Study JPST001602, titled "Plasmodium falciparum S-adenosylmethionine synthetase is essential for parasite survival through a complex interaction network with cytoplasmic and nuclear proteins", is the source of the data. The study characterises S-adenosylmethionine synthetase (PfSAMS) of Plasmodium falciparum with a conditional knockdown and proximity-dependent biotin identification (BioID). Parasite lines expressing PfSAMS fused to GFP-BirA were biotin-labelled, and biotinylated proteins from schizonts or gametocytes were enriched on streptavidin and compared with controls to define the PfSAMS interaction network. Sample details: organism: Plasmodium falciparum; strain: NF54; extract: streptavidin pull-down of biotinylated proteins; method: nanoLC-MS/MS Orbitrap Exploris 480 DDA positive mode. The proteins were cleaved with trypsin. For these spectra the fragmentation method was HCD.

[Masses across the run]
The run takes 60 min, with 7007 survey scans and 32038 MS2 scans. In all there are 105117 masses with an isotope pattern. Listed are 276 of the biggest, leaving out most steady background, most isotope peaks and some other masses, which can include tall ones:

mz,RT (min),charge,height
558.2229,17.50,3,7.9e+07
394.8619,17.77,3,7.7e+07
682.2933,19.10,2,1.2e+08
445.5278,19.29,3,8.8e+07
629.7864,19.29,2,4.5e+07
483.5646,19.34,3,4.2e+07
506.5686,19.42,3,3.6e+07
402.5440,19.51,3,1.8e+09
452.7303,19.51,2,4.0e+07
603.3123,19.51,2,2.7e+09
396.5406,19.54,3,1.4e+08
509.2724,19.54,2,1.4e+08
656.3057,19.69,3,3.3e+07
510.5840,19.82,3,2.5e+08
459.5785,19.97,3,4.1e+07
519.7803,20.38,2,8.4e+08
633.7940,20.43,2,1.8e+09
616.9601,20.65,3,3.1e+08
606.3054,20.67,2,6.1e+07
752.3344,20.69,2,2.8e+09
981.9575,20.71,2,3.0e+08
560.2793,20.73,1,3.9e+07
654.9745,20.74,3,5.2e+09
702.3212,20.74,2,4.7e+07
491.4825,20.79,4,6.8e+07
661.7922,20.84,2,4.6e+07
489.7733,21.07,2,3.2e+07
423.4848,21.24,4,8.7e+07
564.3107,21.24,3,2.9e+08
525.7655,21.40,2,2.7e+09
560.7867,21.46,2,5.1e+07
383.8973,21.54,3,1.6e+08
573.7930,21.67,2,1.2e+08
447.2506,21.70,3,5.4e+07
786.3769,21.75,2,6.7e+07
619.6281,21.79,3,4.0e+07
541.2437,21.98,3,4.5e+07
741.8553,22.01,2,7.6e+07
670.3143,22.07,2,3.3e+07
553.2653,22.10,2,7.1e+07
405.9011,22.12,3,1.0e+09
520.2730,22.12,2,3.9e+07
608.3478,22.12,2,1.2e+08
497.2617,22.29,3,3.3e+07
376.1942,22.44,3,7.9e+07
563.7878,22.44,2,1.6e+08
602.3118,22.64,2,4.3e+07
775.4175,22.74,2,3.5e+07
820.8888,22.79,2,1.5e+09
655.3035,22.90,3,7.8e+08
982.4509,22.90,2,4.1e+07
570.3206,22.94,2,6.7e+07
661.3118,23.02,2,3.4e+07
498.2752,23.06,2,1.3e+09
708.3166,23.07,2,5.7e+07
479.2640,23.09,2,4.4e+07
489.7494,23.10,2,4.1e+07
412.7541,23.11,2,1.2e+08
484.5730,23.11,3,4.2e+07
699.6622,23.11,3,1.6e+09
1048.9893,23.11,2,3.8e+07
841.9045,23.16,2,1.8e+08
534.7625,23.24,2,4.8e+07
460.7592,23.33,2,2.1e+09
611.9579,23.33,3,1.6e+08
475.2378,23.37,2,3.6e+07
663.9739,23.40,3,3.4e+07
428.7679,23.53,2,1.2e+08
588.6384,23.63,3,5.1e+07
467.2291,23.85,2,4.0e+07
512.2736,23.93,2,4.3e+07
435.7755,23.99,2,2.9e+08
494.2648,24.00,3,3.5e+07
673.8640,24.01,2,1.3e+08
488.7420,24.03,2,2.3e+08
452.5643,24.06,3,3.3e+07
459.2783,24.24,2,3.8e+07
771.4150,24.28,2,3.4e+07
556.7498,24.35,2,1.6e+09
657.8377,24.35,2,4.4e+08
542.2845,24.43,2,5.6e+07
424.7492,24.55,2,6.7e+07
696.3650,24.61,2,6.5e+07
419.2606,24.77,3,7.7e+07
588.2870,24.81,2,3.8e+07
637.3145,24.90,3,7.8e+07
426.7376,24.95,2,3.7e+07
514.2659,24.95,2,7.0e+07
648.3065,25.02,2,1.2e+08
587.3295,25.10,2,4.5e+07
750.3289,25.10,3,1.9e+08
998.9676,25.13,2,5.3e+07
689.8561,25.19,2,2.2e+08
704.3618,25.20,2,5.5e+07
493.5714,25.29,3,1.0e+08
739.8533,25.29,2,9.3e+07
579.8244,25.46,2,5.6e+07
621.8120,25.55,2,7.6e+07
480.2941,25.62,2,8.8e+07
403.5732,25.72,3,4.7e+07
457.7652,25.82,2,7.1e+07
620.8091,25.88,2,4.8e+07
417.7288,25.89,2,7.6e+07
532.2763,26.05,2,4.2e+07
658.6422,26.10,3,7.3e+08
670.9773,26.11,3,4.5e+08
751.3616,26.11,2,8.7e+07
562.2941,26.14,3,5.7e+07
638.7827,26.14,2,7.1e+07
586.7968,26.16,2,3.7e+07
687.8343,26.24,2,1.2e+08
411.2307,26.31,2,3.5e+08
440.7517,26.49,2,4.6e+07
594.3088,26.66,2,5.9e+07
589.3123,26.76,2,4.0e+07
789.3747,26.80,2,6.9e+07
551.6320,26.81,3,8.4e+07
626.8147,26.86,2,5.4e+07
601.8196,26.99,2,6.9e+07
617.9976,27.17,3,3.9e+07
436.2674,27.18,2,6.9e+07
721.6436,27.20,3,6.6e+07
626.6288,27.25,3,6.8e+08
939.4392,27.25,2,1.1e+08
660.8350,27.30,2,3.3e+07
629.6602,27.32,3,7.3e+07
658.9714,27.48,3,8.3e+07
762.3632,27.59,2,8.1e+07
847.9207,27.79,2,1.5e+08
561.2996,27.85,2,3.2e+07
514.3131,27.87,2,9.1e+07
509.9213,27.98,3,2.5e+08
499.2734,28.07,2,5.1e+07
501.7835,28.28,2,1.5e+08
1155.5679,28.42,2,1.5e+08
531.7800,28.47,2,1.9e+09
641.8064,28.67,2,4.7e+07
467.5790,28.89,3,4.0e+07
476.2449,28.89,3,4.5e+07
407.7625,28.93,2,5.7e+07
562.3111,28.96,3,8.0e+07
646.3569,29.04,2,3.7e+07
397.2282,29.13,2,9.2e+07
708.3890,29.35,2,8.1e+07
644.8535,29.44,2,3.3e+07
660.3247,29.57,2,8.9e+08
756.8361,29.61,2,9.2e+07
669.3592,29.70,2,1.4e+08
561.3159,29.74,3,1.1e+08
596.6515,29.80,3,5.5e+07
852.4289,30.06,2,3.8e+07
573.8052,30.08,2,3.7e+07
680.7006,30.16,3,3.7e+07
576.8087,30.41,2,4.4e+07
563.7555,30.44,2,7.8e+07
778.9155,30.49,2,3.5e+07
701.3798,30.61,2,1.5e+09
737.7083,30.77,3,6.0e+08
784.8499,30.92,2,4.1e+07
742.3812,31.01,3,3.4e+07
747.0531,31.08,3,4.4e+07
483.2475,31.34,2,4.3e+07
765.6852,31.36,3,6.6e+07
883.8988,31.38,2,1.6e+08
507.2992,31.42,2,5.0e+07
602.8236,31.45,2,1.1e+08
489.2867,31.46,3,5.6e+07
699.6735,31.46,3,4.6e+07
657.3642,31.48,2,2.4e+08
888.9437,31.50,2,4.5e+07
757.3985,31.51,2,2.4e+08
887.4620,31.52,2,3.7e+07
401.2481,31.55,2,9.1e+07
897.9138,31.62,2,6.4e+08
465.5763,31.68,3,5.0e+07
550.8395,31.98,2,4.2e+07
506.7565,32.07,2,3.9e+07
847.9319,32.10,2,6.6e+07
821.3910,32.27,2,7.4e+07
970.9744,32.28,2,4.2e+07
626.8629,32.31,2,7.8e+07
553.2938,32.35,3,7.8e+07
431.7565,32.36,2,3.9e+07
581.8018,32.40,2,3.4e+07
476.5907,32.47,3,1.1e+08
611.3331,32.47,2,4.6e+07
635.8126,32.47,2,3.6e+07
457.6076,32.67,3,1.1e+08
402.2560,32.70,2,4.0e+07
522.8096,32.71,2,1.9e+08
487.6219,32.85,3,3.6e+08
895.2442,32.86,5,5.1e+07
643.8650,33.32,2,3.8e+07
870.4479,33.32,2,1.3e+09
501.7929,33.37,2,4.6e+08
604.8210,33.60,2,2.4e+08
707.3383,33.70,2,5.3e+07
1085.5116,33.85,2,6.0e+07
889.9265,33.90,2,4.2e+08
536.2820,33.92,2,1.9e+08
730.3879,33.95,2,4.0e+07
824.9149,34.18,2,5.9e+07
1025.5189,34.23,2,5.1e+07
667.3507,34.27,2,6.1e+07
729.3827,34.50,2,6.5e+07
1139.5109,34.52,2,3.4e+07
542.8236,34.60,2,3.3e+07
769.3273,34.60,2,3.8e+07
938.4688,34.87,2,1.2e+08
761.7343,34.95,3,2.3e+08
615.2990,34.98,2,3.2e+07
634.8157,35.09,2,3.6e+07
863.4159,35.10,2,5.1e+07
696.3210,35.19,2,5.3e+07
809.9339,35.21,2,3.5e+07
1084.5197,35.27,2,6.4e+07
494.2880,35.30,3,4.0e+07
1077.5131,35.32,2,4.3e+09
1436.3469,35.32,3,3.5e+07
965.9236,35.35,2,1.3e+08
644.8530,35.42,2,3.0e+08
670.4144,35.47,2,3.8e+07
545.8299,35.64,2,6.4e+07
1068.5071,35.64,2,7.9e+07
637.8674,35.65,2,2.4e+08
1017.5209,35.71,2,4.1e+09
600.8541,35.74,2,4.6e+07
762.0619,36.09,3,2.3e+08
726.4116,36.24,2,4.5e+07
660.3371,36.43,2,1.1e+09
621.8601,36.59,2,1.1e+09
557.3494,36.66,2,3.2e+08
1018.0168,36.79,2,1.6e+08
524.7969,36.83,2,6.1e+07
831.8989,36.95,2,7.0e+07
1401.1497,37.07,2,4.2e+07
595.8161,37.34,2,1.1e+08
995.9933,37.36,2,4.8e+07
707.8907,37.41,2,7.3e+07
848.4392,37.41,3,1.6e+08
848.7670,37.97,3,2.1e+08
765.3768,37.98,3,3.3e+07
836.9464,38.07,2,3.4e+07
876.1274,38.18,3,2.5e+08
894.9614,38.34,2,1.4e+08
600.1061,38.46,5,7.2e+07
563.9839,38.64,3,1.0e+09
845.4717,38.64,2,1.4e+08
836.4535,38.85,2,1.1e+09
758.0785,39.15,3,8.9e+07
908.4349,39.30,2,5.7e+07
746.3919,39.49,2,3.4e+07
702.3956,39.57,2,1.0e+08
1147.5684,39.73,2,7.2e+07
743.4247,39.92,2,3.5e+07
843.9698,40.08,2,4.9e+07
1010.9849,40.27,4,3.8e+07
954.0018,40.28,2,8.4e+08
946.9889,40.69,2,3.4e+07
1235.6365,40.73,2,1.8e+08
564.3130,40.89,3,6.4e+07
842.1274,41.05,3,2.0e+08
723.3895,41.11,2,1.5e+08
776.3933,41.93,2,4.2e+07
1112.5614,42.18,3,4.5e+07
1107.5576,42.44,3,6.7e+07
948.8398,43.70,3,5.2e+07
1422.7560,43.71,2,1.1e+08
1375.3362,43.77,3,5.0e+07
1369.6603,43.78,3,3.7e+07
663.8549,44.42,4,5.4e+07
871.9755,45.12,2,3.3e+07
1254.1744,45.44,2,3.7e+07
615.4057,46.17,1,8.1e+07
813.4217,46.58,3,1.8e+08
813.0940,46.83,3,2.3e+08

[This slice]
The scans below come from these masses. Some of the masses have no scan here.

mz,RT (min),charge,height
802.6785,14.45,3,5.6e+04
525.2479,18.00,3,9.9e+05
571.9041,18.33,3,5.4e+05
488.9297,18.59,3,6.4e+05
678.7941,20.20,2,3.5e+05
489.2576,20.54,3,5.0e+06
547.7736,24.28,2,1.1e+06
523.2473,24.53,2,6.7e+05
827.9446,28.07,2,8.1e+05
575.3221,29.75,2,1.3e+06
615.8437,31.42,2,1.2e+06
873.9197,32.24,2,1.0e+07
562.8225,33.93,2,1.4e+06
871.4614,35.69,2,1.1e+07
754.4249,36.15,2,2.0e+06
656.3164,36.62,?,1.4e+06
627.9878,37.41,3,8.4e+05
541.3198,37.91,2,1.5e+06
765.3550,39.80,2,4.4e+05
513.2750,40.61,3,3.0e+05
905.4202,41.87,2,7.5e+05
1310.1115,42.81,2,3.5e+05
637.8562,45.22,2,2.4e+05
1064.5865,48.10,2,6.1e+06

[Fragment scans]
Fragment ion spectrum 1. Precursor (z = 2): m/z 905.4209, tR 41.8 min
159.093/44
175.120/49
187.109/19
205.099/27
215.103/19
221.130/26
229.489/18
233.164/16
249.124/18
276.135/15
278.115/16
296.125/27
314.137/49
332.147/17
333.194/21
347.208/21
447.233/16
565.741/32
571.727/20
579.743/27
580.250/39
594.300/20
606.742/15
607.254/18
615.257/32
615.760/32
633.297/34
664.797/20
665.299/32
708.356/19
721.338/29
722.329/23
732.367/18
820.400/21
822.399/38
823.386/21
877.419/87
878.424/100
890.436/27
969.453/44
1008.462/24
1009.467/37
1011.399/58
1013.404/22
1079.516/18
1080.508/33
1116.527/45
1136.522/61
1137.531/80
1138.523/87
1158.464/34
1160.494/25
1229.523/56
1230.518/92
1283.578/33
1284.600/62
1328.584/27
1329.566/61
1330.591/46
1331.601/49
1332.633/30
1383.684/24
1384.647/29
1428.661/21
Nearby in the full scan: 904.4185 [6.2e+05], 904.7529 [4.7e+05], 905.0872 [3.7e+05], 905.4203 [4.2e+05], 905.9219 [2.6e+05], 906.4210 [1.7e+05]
Best candidate: ETTFSQFFNNFNWK (confidence 99%)
Fragment ions: 333.194 (y2), 447.233 (y3), 594.300 (y4), 708.356 (y5), 822.399 (y6), 969.453 (y7), 1116.527 (y8), 1331.601 (y10), 332.147 (b3), 314.137 (b3-H2O), 159.093 (Imm-W)
Likely also present: DVLDHSDDNFAVVFGAMGVNMETAR, charge 3, m/z 904.08; its peaks: 175.120 (y1), 215.103 (b2), 820.400 (y7), 877.419 (y8), 1008.462 (y9), 1011.399 (b9), 1136.522 (y11), 1158.464 (b10), 1328.584 (b12)

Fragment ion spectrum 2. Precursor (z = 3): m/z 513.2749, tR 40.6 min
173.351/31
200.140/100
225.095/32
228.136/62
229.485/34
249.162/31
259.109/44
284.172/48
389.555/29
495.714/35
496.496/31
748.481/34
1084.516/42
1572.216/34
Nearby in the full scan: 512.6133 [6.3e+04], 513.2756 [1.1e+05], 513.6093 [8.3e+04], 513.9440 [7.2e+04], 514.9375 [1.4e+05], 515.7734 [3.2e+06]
Best candidate: INIIDDFFLYHK (confidence 85%)
Fragment ions: 284.172 (y2), 1084.516 (y8), 228.136 (b2), 200.140 (a2)

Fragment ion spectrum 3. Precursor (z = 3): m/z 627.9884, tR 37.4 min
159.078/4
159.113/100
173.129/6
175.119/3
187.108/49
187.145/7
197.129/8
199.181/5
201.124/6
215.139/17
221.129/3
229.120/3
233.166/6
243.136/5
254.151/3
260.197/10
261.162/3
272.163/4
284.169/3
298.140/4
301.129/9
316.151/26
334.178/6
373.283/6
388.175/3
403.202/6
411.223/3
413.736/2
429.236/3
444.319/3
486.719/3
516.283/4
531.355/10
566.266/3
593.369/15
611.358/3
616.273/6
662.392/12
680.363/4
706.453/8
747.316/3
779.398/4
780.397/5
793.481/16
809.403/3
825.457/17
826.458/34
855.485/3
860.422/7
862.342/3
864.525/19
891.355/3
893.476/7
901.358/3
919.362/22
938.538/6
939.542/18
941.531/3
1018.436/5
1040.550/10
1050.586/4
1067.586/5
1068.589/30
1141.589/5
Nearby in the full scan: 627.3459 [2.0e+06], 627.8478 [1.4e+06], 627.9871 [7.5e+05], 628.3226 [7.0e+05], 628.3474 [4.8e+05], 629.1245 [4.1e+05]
Best candidate: YHSLDMDGVASIGYLIK (confidence 99%)
Fragment ions: 260.197 (y2), 373.283 (y3), 187.145 (y3^2+), 593.369 (y5), 706.453 (y6), 793.481 (y7), 864.525 (y8), 301.129 (b2), 616.273 (b5), 747.316 (b6), 862.342 (b7), 919.362 (b8), 1018.436 (b9), 901.358 (b8-H2O), 254.151 (int(ASI-H2O)), 272.163 (int(ASI)), 334.178 (int(IGY))
Likely also present: SVEIYMSALLK, charge 2, m/z 627.35; its peaks: 187.108 (b2), 316.151 (b3), 429.236 (b4), 444.319 (y4), 531.355 (y5), 662.392 (y6), 825.457 (y7), 938.538 (y8), 1067.586 (y9)

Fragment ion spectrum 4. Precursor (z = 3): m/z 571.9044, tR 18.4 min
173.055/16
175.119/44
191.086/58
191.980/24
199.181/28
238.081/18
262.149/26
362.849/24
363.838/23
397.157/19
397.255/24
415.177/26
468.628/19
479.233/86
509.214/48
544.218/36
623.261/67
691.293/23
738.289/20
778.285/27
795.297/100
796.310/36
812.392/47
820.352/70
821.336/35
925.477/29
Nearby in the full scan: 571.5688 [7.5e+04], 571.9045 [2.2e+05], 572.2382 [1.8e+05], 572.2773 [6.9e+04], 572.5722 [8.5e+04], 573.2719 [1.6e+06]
Best candidate: YNHEFEVGDNSC[Carbamidomethyl]SR (confidence 99%)
Fragment ions: 175.119 (y1), 262.149 (y2), 509.214 (y4), 623.261 (y5), 738.289 (y6), 795.297 (y7), 415.177 (b3), 544.218 (b4), 691.293 (b5), 778.285 (y7-NH3), 397.157 (b3-H2O), 173.055 (int(GD))

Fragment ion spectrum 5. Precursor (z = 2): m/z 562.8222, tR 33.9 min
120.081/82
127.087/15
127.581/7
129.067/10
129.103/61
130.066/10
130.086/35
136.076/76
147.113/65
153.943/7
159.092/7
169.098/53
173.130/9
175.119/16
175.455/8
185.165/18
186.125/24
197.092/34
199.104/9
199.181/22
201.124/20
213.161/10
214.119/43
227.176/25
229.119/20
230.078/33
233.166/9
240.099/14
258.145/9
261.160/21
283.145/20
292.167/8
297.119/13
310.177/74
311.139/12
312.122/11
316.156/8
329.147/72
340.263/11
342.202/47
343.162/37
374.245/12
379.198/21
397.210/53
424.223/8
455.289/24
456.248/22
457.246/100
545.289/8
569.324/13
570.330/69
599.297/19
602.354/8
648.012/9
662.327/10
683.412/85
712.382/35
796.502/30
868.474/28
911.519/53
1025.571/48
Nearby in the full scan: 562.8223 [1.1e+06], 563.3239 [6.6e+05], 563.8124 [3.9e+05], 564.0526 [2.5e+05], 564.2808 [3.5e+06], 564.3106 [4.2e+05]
Best candidate: VNDIIIFYK (confidence 99%)
Fragment ions: 147.113 (y1), 310.177 (y2), 457.246 (y3), 570.330 (y4), 683.412 (y5), 796.502 (y6), 911.519 (y7), 1025.571 (y8), 214.119 (b2), 329.147 (b3), 129.103 (y1-H2O), 130.086 (y1-NH3), 292.167 (y2-H2O), 197.092 (b2-NH3), 311.139 (b3-H2O), 312.122 (b3-NH3), 424.223 (b4-H2O), 186.125 (a2), 199.181 (int(II-CO)), 201.124 (int(DI-CO)), 227.176 (int(II)), 229.119 (int(DI)), 230.078 (int(ND)), 233.166 (int(IF-CO)), 261.160 (int(IF)), 340.263 (int(III)), 342.202 (int(DII)), 343.162 (int(NDI)), 374.245 (int(IIF)), 455.289 (int(DIII)), 456.248 (int(NDII)), 120.081 (Imm-F), 136.076 (Imm-Y)

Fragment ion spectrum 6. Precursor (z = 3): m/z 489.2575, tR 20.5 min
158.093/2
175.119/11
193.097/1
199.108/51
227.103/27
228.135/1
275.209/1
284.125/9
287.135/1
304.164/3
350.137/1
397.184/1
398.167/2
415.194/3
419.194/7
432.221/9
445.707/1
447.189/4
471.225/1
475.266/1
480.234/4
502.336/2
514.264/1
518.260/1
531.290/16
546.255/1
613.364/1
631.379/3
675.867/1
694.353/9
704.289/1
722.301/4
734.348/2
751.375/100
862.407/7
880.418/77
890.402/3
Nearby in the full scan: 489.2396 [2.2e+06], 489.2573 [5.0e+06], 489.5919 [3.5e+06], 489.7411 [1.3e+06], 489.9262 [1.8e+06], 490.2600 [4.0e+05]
Best candidate: N[Deamidated]GYKEEIENLKK (confidence 90%)
Fragment ions: 275.209 (y2), 502.336 (y4), 631.379 (y5), 675.867 (y11^2+), 722.301 (b6), 613.364 (y5-H2O), 447.189 (b4-NH3), 704.289 (b6-H2O)

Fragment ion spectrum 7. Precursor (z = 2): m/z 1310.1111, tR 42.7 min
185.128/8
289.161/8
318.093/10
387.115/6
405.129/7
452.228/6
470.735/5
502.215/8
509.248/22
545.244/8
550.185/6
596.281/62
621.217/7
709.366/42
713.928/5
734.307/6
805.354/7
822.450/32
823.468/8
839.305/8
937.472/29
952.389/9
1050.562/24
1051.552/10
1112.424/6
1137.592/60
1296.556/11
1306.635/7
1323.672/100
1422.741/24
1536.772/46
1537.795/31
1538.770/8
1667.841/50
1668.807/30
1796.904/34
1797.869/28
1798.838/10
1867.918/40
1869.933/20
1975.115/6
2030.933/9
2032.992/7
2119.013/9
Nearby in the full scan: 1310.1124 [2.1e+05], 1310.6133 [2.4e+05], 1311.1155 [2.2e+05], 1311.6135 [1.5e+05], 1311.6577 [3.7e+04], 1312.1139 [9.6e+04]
Best candidate: LASDDSYAEMNVWSLDIISGYNR (confidence 99%)
Fragment ions: 289.161 (y2), 452.228 (y3), 509.248 (y4), 596.281 (y5), 709.366 (y6), 822.450 (y7), 937.472 (y8), 1050.562 (y9), 1137.592 (y10), 1323.672 (y11), 1422.741 (y12), 1536.772 (y13), 1667.841 (y14), 1867.918 (y16), 2030.933 (y17), 185.128 (b2), 502.215 (b5), 952.389 (b9), 1296.556 (b12), 1306.635 (y11-NH3), 734.307 (b7-H2O), 318.093 (int(SDD)), 405.129 (int(SDDS))

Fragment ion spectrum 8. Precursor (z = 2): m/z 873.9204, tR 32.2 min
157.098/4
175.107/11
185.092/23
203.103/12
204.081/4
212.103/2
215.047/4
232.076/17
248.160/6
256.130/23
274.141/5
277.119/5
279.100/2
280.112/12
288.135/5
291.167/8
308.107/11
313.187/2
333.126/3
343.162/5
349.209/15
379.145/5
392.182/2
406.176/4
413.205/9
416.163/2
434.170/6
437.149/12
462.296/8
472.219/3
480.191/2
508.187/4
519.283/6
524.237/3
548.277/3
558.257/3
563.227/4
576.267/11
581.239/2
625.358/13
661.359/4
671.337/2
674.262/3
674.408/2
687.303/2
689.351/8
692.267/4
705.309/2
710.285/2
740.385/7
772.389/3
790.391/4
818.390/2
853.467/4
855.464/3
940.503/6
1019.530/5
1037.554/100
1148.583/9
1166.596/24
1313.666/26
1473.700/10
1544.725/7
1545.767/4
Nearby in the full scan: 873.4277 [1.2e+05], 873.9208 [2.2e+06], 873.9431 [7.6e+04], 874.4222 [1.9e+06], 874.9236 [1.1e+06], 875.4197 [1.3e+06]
Best candidate: TTAC[Carbamidomethyl]FEPSLDYITTK (confidence 99%)
Fragment ions: 248.160 (y2), 349.209 (y3), 462.296 (y4), 625.358 (y5), 740.385 (y6), 853.467 (y7), 940.503 (y8), 1037.554 (y9), 519.283 (y9^2+), 1166.596 (y10), 1313.666 (y11), 1473.700 (y12), 1544.725 (y13), 203.103 (b2), 274.141 (b3), 434.170 (b4), 581.239 (b5), 710.285 (b6), 1148.583 (y10-H2O), 185.092 (b2-H2O), 256.130 (b3-H2O), 416.163 (b4-H2O), 563.227 (b5-H2O), 692.267 (b6-H2O), 175.107 (a2), 406.176 (a4), 204.081 (int(AC[Carbamidomethyl]-CO)), 232.076 (int(AC[Carbamidomethyl])), 277.119 (int(FE)), 279.100 (int(DY)), 280.112 (int(C[Carbamidomethyl]F-CO)), 308.107 (int(C[Carbamidomethyl]F)), 333.126 (int(TAC[Carbamidomethyl])), 379.145 (int(AC[Carbamidomethyl]F)), 392.182 (int(LDY)), 413.205 (int(PSLD)), 437.149 (int(C[Carbamidomethyl]FE)), 480.191 (int(TAC[Carbamidomethyl]F)), 508.187 (int(AC[Carbamidomethyl]FE)), 576.267 (int(PSLDY)), 689.351 (int(PSLDYI))

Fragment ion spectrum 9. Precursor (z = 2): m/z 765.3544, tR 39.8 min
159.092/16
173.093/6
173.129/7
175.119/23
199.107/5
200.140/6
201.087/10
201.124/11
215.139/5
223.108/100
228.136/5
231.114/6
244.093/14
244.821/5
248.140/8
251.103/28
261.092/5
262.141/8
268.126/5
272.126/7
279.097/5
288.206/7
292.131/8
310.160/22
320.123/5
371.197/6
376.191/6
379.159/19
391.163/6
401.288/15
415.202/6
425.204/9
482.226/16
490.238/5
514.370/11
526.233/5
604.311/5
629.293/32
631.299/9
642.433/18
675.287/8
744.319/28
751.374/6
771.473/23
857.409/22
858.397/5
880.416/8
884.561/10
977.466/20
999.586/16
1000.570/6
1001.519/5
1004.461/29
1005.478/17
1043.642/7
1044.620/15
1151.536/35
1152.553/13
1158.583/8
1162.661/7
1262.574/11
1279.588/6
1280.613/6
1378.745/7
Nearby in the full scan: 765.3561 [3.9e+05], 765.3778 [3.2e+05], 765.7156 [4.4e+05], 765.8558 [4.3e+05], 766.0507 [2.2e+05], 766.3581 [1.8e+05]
Best candidate: SYQFFLDFGYDK (confidence 99%)
Fragment ions: 262.141 (y2), 425.204 (y3), 482.226 (y4), 629.293 (y5), 744.319 (y6), 857.409 (y7), 1004.461 (y8), 1151.536 (y9), 1279.588 (y10), 251.103 (b2), 379.159 (b3), 526.233 (b4), 1262.574 (y10-NH3), 631.299 (y10-H2O^2+), 223.108 (a2), 279.097 (int(YD)), 292.131 (int(YQ)), 320.123 (int(DFG))

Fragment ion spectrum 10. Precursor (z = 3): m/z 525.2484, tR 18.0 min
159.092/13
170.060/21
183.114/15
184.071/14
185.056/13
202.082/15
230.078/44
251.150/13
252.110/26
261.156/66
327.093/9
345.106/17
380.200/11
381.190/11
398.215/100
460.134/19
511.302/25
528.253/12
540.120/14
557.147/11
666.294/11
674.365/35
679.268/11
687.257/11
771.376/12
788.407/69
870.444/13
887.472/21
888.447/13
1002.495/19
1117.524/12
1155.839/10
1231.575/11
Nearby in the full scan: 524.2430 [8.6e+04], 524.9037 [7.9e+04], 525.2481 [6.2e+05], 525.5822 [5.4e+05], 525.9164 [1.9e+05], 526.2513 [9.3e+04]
Best candidate: INDNDDVNYIHNK (confidence 99%)
Fragment ions: 261.156 (y2), 398.215 (y3), 511.302 (y4), 674.365 (y5), 788.407 (y6), 887.472 (y7), 1002.495 (y8), 1117.524 (y9), 1231.575 (y10), 687.257 (b6), 381.190 (y3-NH3), 771.376 (y6-NH3), 870.444 (y7-NH3), 202.082 (int(ND-CO)), 230.078 (int(ND)), 251.150 (int(IH)), 252.110 (int(HN)), 345.106 (int(DND)), 460.134 (int(DNDD))

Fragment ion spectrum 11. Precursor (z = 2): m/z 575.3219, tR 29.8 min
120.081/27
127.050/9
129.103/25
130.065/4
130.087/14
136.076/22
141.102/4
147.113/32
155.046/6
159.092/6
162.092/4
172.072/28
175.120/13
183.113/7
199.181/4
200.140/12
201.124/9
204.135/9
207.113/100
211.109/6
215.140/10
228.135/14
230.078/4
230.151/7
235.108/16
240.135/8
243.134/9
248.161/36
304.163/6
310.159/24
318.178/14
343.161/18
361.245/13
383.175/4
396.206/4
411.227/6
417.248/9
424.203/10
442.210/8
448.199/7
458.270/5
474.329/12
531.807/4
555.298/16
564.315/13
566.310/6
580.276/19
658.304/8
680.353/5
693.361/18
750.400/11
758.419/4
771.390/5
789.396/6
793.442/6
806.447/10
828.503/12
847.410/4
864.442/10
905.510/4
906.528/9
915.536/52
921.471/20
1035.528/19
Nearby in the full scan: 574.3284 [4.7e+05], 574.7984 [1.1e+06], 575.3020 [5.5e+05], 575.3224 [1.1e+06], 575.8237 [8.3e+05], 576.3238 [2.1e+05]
Best candidate: SFSK[Biotin]LITK (confidence 90%)
Fragment ions: 147.113 (y1), 248.161 (y2), 361.245 (y3), 474.329 (y4), 828.503 (y5), 915.536 (y6), 458.270 (y6^2+), 531.807 (y7^2+), 235.108 (b2), 789.396 (b5), 129.103 (y1-H2O), 130.087 (y1-NH3), 230.151 (y2-H2O), 658.304 (b4-H2O), 771.390 (b5-H2O), 207.113 (a2), 215.140 (int(IT)), 424.203 (int(SK[Biotin]-H2O)), 442.210 (int(SK[Biotin])), 555.298 (int(SK[Biotin]L)), 120.081 (Imm-F)

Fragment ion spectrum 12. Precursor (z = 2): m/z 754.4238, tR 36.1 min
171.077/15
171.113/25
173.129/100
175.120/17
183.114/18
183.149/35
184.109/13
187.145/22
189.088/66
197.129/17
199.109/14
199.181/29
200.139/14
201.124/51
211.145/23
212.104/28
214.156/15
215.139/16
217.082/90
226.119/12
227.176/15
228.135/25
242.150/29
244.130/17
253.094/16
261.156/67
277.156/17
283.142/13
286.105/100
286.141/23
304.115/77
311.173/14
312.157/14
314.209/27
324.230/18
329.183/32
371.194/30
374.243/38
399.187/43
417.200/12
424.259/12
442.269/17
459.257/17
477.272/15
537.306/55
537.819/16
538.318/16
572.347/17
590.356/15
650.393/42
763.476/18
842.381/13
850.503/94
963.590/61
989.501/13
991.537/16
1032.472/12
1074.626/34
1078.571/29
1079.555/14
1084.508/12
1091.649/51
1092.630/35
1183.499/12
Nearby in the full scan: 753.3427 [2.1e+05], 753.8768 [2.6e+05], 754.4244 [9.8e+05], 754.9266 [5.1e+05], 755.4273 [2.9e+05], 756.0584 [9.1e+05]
Best candidate: SESIQISILYINK (confidence 99%)
Fragment ions: 261.156 (y2), 374.243 (y3), 537.306 (y4), 650.393 (y5), 763.476 (y6), 850.503 (y7), 963.590 (y8), 1091.649 (y9), 217.082 (b2), 304.115 (b3), 417.200 (b4), 244.130 (y2-NH3), 1074.626 (y9-NH3), 537.819 (y9-NH3^2+), 286.105 (b3-H2O), 399.187 (b4-H2O), 189.088 (a2), 173.129 (int(SI-CO)), 183.114 (int(SI-H2O)), 199.181 (int(IL-CO)), 200.139 (int(IN-CO)), 201.124 (int(SI)), 214.156 (int(IQ-CO)), 227.176 (int(IL)), 228.135 (int(IN)), 242.150 (int(IQ)), 277.156 (int(LY)), 311.173 (int(SIQ-H2O)), 314.209 (int(ISI)), 329.183 (int(SIQ)), 442.269 (int(SIQI)), 477.272 (int(SILY)), 538.318 (y9-NH3^2+ 13C)

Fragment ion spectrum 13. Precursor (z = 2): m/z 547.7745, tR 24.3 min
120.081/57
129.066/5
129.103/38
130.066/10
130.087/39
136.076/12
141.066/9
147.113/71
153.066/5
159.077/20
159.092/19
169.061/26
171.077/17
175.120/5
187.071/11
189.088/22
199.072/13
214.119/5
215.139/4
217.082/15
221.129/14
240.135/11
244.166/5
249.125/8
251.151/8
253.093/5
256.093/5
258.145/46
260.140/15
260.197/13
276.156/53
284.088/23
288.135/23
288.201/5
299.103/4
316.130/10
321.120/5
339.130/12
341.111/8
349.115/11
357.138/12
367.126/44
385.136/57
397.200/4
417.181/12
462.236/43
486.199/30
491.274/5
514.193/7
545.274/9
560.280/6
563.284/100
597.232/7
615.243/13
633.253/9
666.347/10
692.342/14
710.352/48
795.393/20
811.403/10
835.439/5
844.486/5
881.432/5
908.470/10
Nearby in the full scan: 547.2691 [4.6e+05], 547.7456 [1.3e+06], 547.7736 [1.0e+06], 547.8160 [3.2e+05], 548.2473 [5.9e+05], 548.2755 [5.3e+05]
Best candidate: DALEDQYLK (confidence 99%)
Fragment ions: 147.113 (y1), 260.197 (y2), 666.347 (y5), 795.393 (y6), 908.470 (y7), 187.071 (b2), 129.103 (y1-H2O), 130.087 (y1-NH3), 169.061 (b2-H2O), 159.077 (a2), 136.076 (Imm-Y)

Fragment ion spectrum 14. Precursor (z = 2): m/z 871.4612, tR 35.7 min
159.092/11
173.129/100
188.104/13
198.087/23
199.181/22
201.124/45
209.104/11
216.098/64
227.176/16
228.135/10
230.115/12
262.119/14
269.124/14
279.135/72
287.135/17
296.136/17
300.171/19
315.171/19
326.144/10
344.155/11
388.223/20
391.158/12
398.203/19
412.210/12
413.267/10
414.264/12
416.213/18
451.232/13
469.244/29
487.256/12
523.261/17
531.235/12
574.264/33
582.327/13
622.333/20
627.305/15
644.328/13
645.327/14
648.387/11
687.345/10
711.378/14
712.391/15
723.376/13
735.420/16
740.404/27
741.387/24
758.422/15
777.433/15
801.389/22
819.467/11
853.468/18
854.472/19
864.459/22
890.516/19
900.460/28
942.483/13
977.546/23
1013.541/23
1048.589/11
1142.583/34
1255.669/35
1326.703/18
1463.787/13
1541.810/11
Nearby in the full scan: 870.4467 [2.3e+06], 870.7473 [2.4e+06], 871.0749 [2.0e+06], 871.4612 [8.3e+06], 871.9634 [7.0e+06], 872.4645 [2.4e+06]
Best candidate: TVNTALEIVNLHASPY (confidence 99%)
Fragment ions: 279.135 (y2), 574.264 (y5), 687.345 (y6), 801.389 (y7), 900.460 (y8), 1013.541 (y9), 1142.583 (y10), 1255.669 (y11), 1326.703 (y12), 1541.810 (y14), 201.124 (b2), 315.171 (b3), 416.213 (b4), 487.256 (b5), 1463.787 (b14), 398.203 (b4-H2O), 469.244 (b5-H2O), 582.327 (b6-H2O), 711.378 (b7-H2O), 173.129 (a2), 188.104 (int(NT-CO)), 198.087 (int(NT-H2O)), 209.104 (int(HA)), 216.098 (int(NT)), 228.135 (int(NL)), 269.124 (int(NTA-H2O)), 287.135 (int(NTA)), 296.136 (int(HAS))

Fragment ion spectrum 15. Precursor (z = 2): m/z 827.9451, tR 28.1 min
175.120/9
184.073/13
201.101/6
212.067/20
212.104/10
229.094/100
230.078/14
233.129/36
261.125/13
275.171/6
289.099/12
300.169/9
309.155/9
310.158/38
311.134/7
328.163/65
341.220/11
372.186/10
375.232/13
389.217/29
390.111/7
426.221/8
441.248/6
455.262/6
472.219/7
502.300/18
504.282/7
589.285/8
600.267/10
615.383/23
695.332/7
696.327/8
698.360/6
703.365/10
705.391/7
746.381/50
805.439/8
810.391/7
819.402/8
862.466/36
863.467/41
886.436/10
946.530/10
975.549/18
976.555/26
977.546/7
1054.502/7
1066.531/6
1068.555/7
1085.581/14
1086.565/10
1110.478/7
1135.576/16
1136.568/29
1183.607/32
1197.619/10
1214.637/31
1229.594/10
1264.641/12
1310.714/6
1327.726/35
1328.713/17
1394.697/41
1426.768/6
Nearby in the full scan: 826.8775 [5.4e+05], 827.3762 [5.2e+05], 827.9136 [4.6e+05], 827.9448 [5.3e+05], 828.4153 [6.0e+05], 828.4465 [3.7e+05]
Best candidate: NNVIEENNILINQK (confidence 99%)
Fragment ions: 275.171 (y2), 389.217 (y3), 502.300 (y4), 615.383 (y5), 1085.581 (y9), 1214.637 (y10), 1327.726 (y11), 1426.768 (y12), 229.094 (b2), 328.163 (b3), 441.248 (b4), 372.186 (y3-NH3), 1068.555 (y9-NH3), 1197.619 (y10-NH3), 1310.714 (y11-NH3), 705.391 (y12-NH3^2+), 212.067 (b2-NH3), 311.134 (b3-NH3), 1135.576 (b10-H2O), 1136.568 (b10-NH3), 201.101 (a2), 300.169 (a3), 341.220 (int(NIL)), 455.262 (int(NNIL))
Likely also present: YPPNPSLYEGNLYK, charge 2, m/z 827.91; its peaks: 261.125 (b2), 472.219 (b4), 886.436 (y7), 1183.607 (y10), 1394.697 (y12)

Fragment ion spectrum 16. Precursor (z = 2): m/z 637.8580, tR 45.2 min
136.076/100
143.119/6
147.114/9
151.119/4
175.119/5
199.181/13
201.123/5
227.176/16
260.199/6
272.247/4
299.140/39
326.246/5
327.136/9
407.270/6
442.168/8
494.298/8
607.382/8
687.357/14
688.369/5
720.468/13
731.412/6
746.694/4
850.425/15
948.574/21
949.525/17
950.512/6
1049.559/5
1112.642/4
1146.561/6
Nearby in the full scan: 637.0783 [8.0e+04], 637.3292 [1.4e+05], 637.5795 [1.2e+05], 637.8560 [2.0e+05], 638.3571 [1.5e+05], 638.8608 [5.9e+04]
Best candidate: YYDILLSFIK (confidence 99%)
Fragment ions: 147.114 (y1), 260.199 (y2), 407.270 (y3), 494.298 (y4), 607.382 (y5), 720.468 (y6), 948.574 (y8), 327.136 (b2), 442.168 (b3), 850.425 (b7-H2O), 299.140 (a2), 199.181 (int(IL-CO)), 201.123 (int(LS)), 227.176 (int(IL)), 136.076 (Imm-Y)

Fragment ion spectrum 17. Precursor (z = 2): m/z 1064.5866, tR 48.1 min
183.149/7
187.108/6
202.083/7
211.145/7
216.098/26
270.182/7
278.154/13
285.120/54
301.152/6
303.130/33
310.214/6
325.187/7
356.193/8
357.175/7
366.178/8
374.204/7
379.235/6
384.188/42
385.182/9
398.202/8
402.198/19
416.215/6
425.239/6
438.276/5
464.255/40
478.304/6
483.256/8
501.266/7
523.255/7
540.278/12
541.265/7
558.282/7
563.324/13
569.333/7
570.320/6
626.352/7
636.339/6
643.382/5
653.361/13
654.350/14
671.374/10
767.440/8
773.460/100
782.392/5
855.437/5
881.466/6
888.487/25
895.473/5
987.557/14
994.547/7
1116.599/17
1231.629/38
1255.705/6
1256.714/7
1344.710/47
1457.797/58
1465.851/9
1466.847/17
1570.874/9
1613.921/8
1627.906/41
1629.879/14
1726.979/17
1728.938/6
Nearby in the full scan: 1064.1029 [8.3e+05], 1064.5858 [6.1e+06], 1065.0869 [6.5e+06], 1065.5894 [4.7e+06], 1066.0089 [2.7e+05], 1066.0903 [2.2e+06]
Best candidate: TNSVVGILLDEVDPLVSVMK (confidence 99%)
Fragment ions: 278.154 (y2), 464.255 (y4), 563.324 (y5), 773.460 (y7), 888.487 (y8), 987.557 (y9), 1116.599 (y10), 1231.629 (y11), 1344.710 (y12), 1457.797 (y13), 1570.874 (y14), 1627.906 (y15), 1726.979 (y16), 216.098 (b2), 303.130 (b3), 402.198 (b4), 501.266 (b5), 671.374 (b7), 285.120 (b3-H2O), 384.188 (b4-H2O), 483.256 (b5-H2O), 540.278 (b6-H2O), 541.265 (b6-NH3), 653.361 (b7-H2O), 654.350 (b7-NH3), 374.204 (a4), 643.382 (a7), 183.149 (int(PL-CO)), 187.108 (int(SV)), 202.083 (int(NS)), 211.145 (int(PL)), 270.182 (int(VGI)), 301.152 (int(NSV)), 310.214 (int(PLV)), 425.239 (int(VDPL))

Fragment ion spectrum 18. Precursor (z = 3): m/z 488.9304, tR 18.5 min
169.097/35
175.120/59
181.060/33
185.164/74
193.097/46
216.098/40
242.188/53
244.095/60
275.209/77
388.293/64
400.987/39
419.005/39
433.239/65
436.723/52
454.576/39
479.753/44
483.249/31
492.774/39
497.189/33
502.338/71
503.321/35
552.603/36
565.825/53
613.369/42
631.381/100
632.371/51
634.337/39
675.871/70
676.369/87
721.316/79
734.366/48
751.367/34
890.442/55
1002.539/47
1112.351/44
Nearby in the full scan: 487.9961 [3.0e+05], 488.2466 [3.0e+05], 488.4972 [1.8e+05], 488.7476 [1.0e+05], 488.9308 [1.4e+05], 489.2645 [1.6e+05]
Against scan 6, this peptide measures about 0.98 Da lighter. Recurring here: that scan's y2, y4, y5 and y11^2+. Moved by the same mass: scan 6's b6 to 721.316.
Best candidate: NGYKEEIENLKK (confidence 99%)
Fragment ions: 275.209 (y2), 388.293 (y3), 502.338 (y4), 631.381 (y5), 1002.539 (y8), 565.825 (y9^2+), 675.871 (y11^2+), 721.316 (b6), 613.369 (y5-H2O), 492.774 (y8-H2O^2+), 483.249 (precursor-NH3^3+), 676.369 (y11^2+ 13C)

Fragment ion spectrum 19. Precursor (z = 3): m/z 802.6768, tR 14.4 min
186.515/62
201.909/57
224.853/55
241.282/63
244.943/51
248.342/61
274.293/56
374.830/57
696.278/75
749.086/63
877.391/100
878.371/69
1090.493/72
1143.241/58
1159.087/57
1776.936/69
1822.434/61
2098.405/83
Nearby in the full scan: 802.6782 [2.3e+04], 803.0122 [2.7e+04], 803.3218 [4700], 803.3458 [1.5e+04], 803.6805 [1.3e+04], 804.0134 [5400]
Best candidate: NDHNTNQYNNTNVNNEC[Carbamidomethyl]VNK (confidence 60%)
Fragment ions: 877.391 (y7), 1090.493 (y9), 696.278 (b6)

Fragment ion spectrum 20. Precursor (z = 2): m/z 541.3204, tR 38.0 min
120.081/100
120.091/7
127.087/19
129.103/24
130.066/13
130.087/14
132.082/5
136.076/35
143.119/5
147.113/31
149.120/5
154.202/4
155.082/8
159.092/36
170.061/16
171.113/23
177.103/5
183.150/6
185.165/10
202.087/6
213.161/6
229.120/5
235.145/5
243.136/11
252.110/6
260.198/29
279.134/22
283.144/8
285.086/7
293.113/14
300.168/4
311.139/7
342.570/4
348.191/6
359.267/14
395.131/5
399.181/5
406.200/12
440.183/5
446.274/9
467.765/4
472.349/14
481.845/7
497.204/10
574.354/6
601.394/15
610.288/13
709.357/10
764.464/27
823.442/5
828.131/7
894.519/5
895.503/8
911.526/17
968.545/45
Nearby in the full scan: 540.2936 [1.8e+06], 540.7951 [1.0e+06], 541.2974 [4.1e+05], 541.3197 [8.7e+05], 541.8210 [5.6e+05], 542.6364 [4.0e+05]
Best candidate: IGFYELVLK (confidence 99%)
Fragment ions: 147.113 (y1), 260.198 (y2), 359.267 (y3), 472.349 (y4), 601.394 (y5), 764.464 (y6), 911.526 (y7), 968.545 (y8), 171.113 (b2), 610.288 (b5), 129.103 (y1-H2O), 130.087 (y1-NH3), 300.168 (b3-H2O), 143.119 (a2), 185.165 (int(LV-CO)), 213.161 (int(LV)), 243.136 (int(EL)), 283.144 (int(FY-CO)), 293.113 (int(YE)), 311.139 (int(FY)), 406.200 (int(YEL)), 440.183 (int(FYE)), 497.204 (int(GFYE)), 120.081 (Imm-F), 136.076 (Imm-Y)

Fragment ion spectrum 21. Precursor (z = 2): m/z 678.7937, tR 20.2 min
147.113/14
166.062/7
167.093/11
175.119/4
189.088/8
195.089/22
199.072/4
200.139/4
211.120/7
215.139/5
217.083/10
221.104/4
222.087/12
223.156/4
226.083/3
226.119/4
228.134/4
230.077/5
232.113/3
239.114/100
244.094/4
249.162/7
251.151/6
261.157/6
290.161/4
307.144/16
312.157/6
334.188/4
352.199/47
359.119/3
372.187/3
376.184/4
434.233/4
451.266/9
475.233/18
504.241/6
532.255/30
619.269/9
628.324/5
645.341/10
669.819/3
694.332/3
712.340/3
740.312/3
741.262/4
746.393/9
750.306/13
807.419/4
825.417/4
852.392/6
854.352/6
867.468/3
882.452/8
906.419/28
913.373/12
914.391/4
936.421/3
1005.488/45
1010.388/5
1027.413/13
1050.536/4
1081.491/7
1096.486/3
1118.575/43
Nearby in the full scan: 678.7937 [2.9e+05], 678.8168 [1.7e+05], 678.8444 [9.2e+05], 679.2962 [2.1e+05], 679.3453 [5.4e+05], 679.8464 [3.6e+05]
Best candidate: DTINYMDQNDK (confidence 99%)
Fragment ions: 147.113 (y1), 376.184 (y3), 504.241 (y4), 619.269 (y5), 750.306 (y6), 913.373 (y7), 1027.413 (y8), 217.083 (b2), 1010.388 (y8-NH3), 199.072 (b2-H2O), 312.157 (b3-H2O), 189.088 (a2)
Likely also present: THIVC[Carbamidomethyl]TLGPAC[Carbamidomethyl]K, charge 2, m/z 678.84; its peaks: 239.114 (b2), 307.144 (y2), 352.199 (b3), 451.266 (b4), 475.233 (y4), 532.255 (y5), 645.341 (y6), 712.340 (b6), 746.393 (y7), 882.452 (b8), 906.419 (y8), 1005.488 (y9), 1050.536 (b10), 1118.575 (y10)

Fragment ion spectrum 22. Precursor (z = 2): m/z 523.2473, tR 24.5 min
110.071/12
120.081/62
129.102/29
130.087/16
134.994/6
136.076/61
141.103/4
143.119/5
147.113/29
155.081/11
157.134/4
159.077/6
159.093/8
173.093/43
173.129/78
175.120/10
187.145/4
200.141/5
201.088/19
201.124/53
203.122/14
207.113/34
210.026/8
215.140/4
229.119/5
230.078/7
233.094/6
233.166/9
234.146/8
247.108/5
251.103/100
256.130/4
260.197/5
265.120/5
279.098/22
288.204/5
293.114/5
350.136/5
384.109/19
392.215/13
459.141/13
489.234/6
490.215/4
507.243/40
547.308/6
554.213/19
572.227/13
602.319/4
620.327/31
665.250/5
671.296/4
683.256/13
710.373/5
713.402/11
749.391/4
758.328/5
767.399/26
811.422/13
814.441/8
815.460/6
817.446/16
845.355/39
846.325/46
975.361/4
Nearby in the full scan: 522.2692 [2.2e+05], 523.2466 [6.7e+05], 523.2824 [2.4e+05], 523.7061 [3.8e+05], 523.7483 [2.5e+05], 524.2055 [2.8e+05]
Best candidate: DYFLN[Deamidated]GTSK (confidence 99%)
Fragment ions: 147.113 (y1), 234.146 (y2), 392.215 (y4), 507.243 (y5), 620.327 (y6), 767.399 (y7), 279.098 (b2), 129.102 (y1-H2O), 130.087 (y1-NH3), 489.234 (y5-H2O), 490.215 (y5-NH3), 602.319 (y6-H2O), 749.391 (y7-H2O), 251.103 (a2), 120.081 (Imm-F), 136.076 (Imm-Y)

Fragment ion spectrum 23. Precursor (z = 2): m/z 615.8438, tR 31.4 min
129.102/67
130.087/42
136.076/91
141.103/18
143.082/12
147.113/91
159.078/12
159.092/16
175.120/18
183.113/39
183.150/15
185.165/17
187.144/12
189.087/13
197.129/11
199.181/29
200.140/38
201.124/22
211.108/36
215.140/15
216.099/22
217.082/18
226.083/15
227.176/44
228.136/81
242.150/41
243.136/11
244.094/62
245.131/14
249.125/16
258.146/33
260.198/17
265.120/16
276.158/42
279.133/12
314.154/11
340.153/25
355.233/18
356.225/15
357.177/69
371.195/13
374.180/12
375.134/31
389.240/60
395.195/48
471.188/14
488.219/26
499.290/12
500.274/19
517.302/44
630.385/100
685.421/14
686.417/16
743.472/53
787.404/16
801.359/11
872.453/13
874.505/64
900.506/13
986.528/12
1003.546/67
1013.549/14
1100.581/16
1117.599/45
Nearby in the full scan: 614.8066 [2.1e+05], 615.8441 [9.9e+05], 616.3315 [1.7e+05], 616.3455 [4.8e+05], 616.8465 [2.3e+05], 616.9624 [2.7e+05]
Best candidate: INEMIIQLEK (confidence 99%)
Fragment ions: 147.113 (y1), 276.158 (y2), 389.240 (y3), 517.302 (y4), 630.385 (y5), 743.472 (y6), 874.505 (y7), 1003.546 (y8), 1117.599 (y9), 228.136 (b2), 357.177 (b3), 488.219 (b4), 129.102 (y1-H2O), 130.087 (y1-NH3), 258.146 (y2-H2O), 499.290 (y4-H2O), 500.274 (y4-NH3), 986.528 (y8-NH3), 1100.581 (y9-NH3), 211.108 (b2-NH3), 340.153 (b3-NH3), 471.188 (b4-NH3), 200.140 (a2), 199.181 (int(II-CO)), 215.140 (int(LE-CO)), 216.099 (int(NE-CO)), 226.083 (int(NE-H2O)), 227.176 (int(II)), 242.150 (int(IQ)), 243.136 (int(LE)), 244.094 (int(NE)), 355.233 (int(IIQ)), 371.195 (int(QLE)), 375.134 (int(NEM))

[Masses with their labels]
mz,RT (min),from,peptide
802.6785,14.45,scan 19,NDHNTNQYNNTNVNNEC[Carbamidomethyl]VNK (uncertain)
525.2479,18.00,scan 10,INDNDDVNYIHNK
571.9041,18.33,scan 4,YNHEFEVGDNSC[Carbamidomethyl]SR
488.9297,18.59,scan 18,NGYKEEIENLKK
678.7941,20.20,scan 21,DTINYMDQNDK
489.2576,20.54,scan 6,N[Deamidated]GYKEEIENLKK
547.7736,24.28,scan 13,DALEDQYLK
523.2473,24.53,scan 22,DYFLN[Deamidated]GTSK
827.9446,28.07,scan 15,NNVIEENNILINQK
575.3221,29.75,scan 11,SFSK[Biotin]LITK
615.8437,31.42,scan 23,INEMIIQLEK
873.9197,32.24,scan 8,TTAC[Carbamidomethyl]FEPSLDYITTK
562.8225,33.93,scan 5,VNDIIIFYK
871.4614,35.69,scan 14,TVNTALEIVNLHASPY
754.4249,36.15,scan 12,SESIQISILYINK
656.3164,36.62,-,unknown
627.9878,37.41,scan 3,YHSLDMDGVASIGYLIK
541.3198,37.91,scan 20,IGFYELVLK
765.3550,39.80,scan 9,SYQFFLDFGYDK
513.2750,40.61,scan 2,INIIDDFFLYHK
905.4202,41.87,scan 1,ETTFSQFFNNFNWK
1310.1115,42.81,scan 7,LASDDSYAEMNVWSLDIISGYNR
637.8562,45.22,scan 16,YYDILLSFIK
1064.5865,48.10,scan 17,TNSVVGILLDEVDPLVSVMK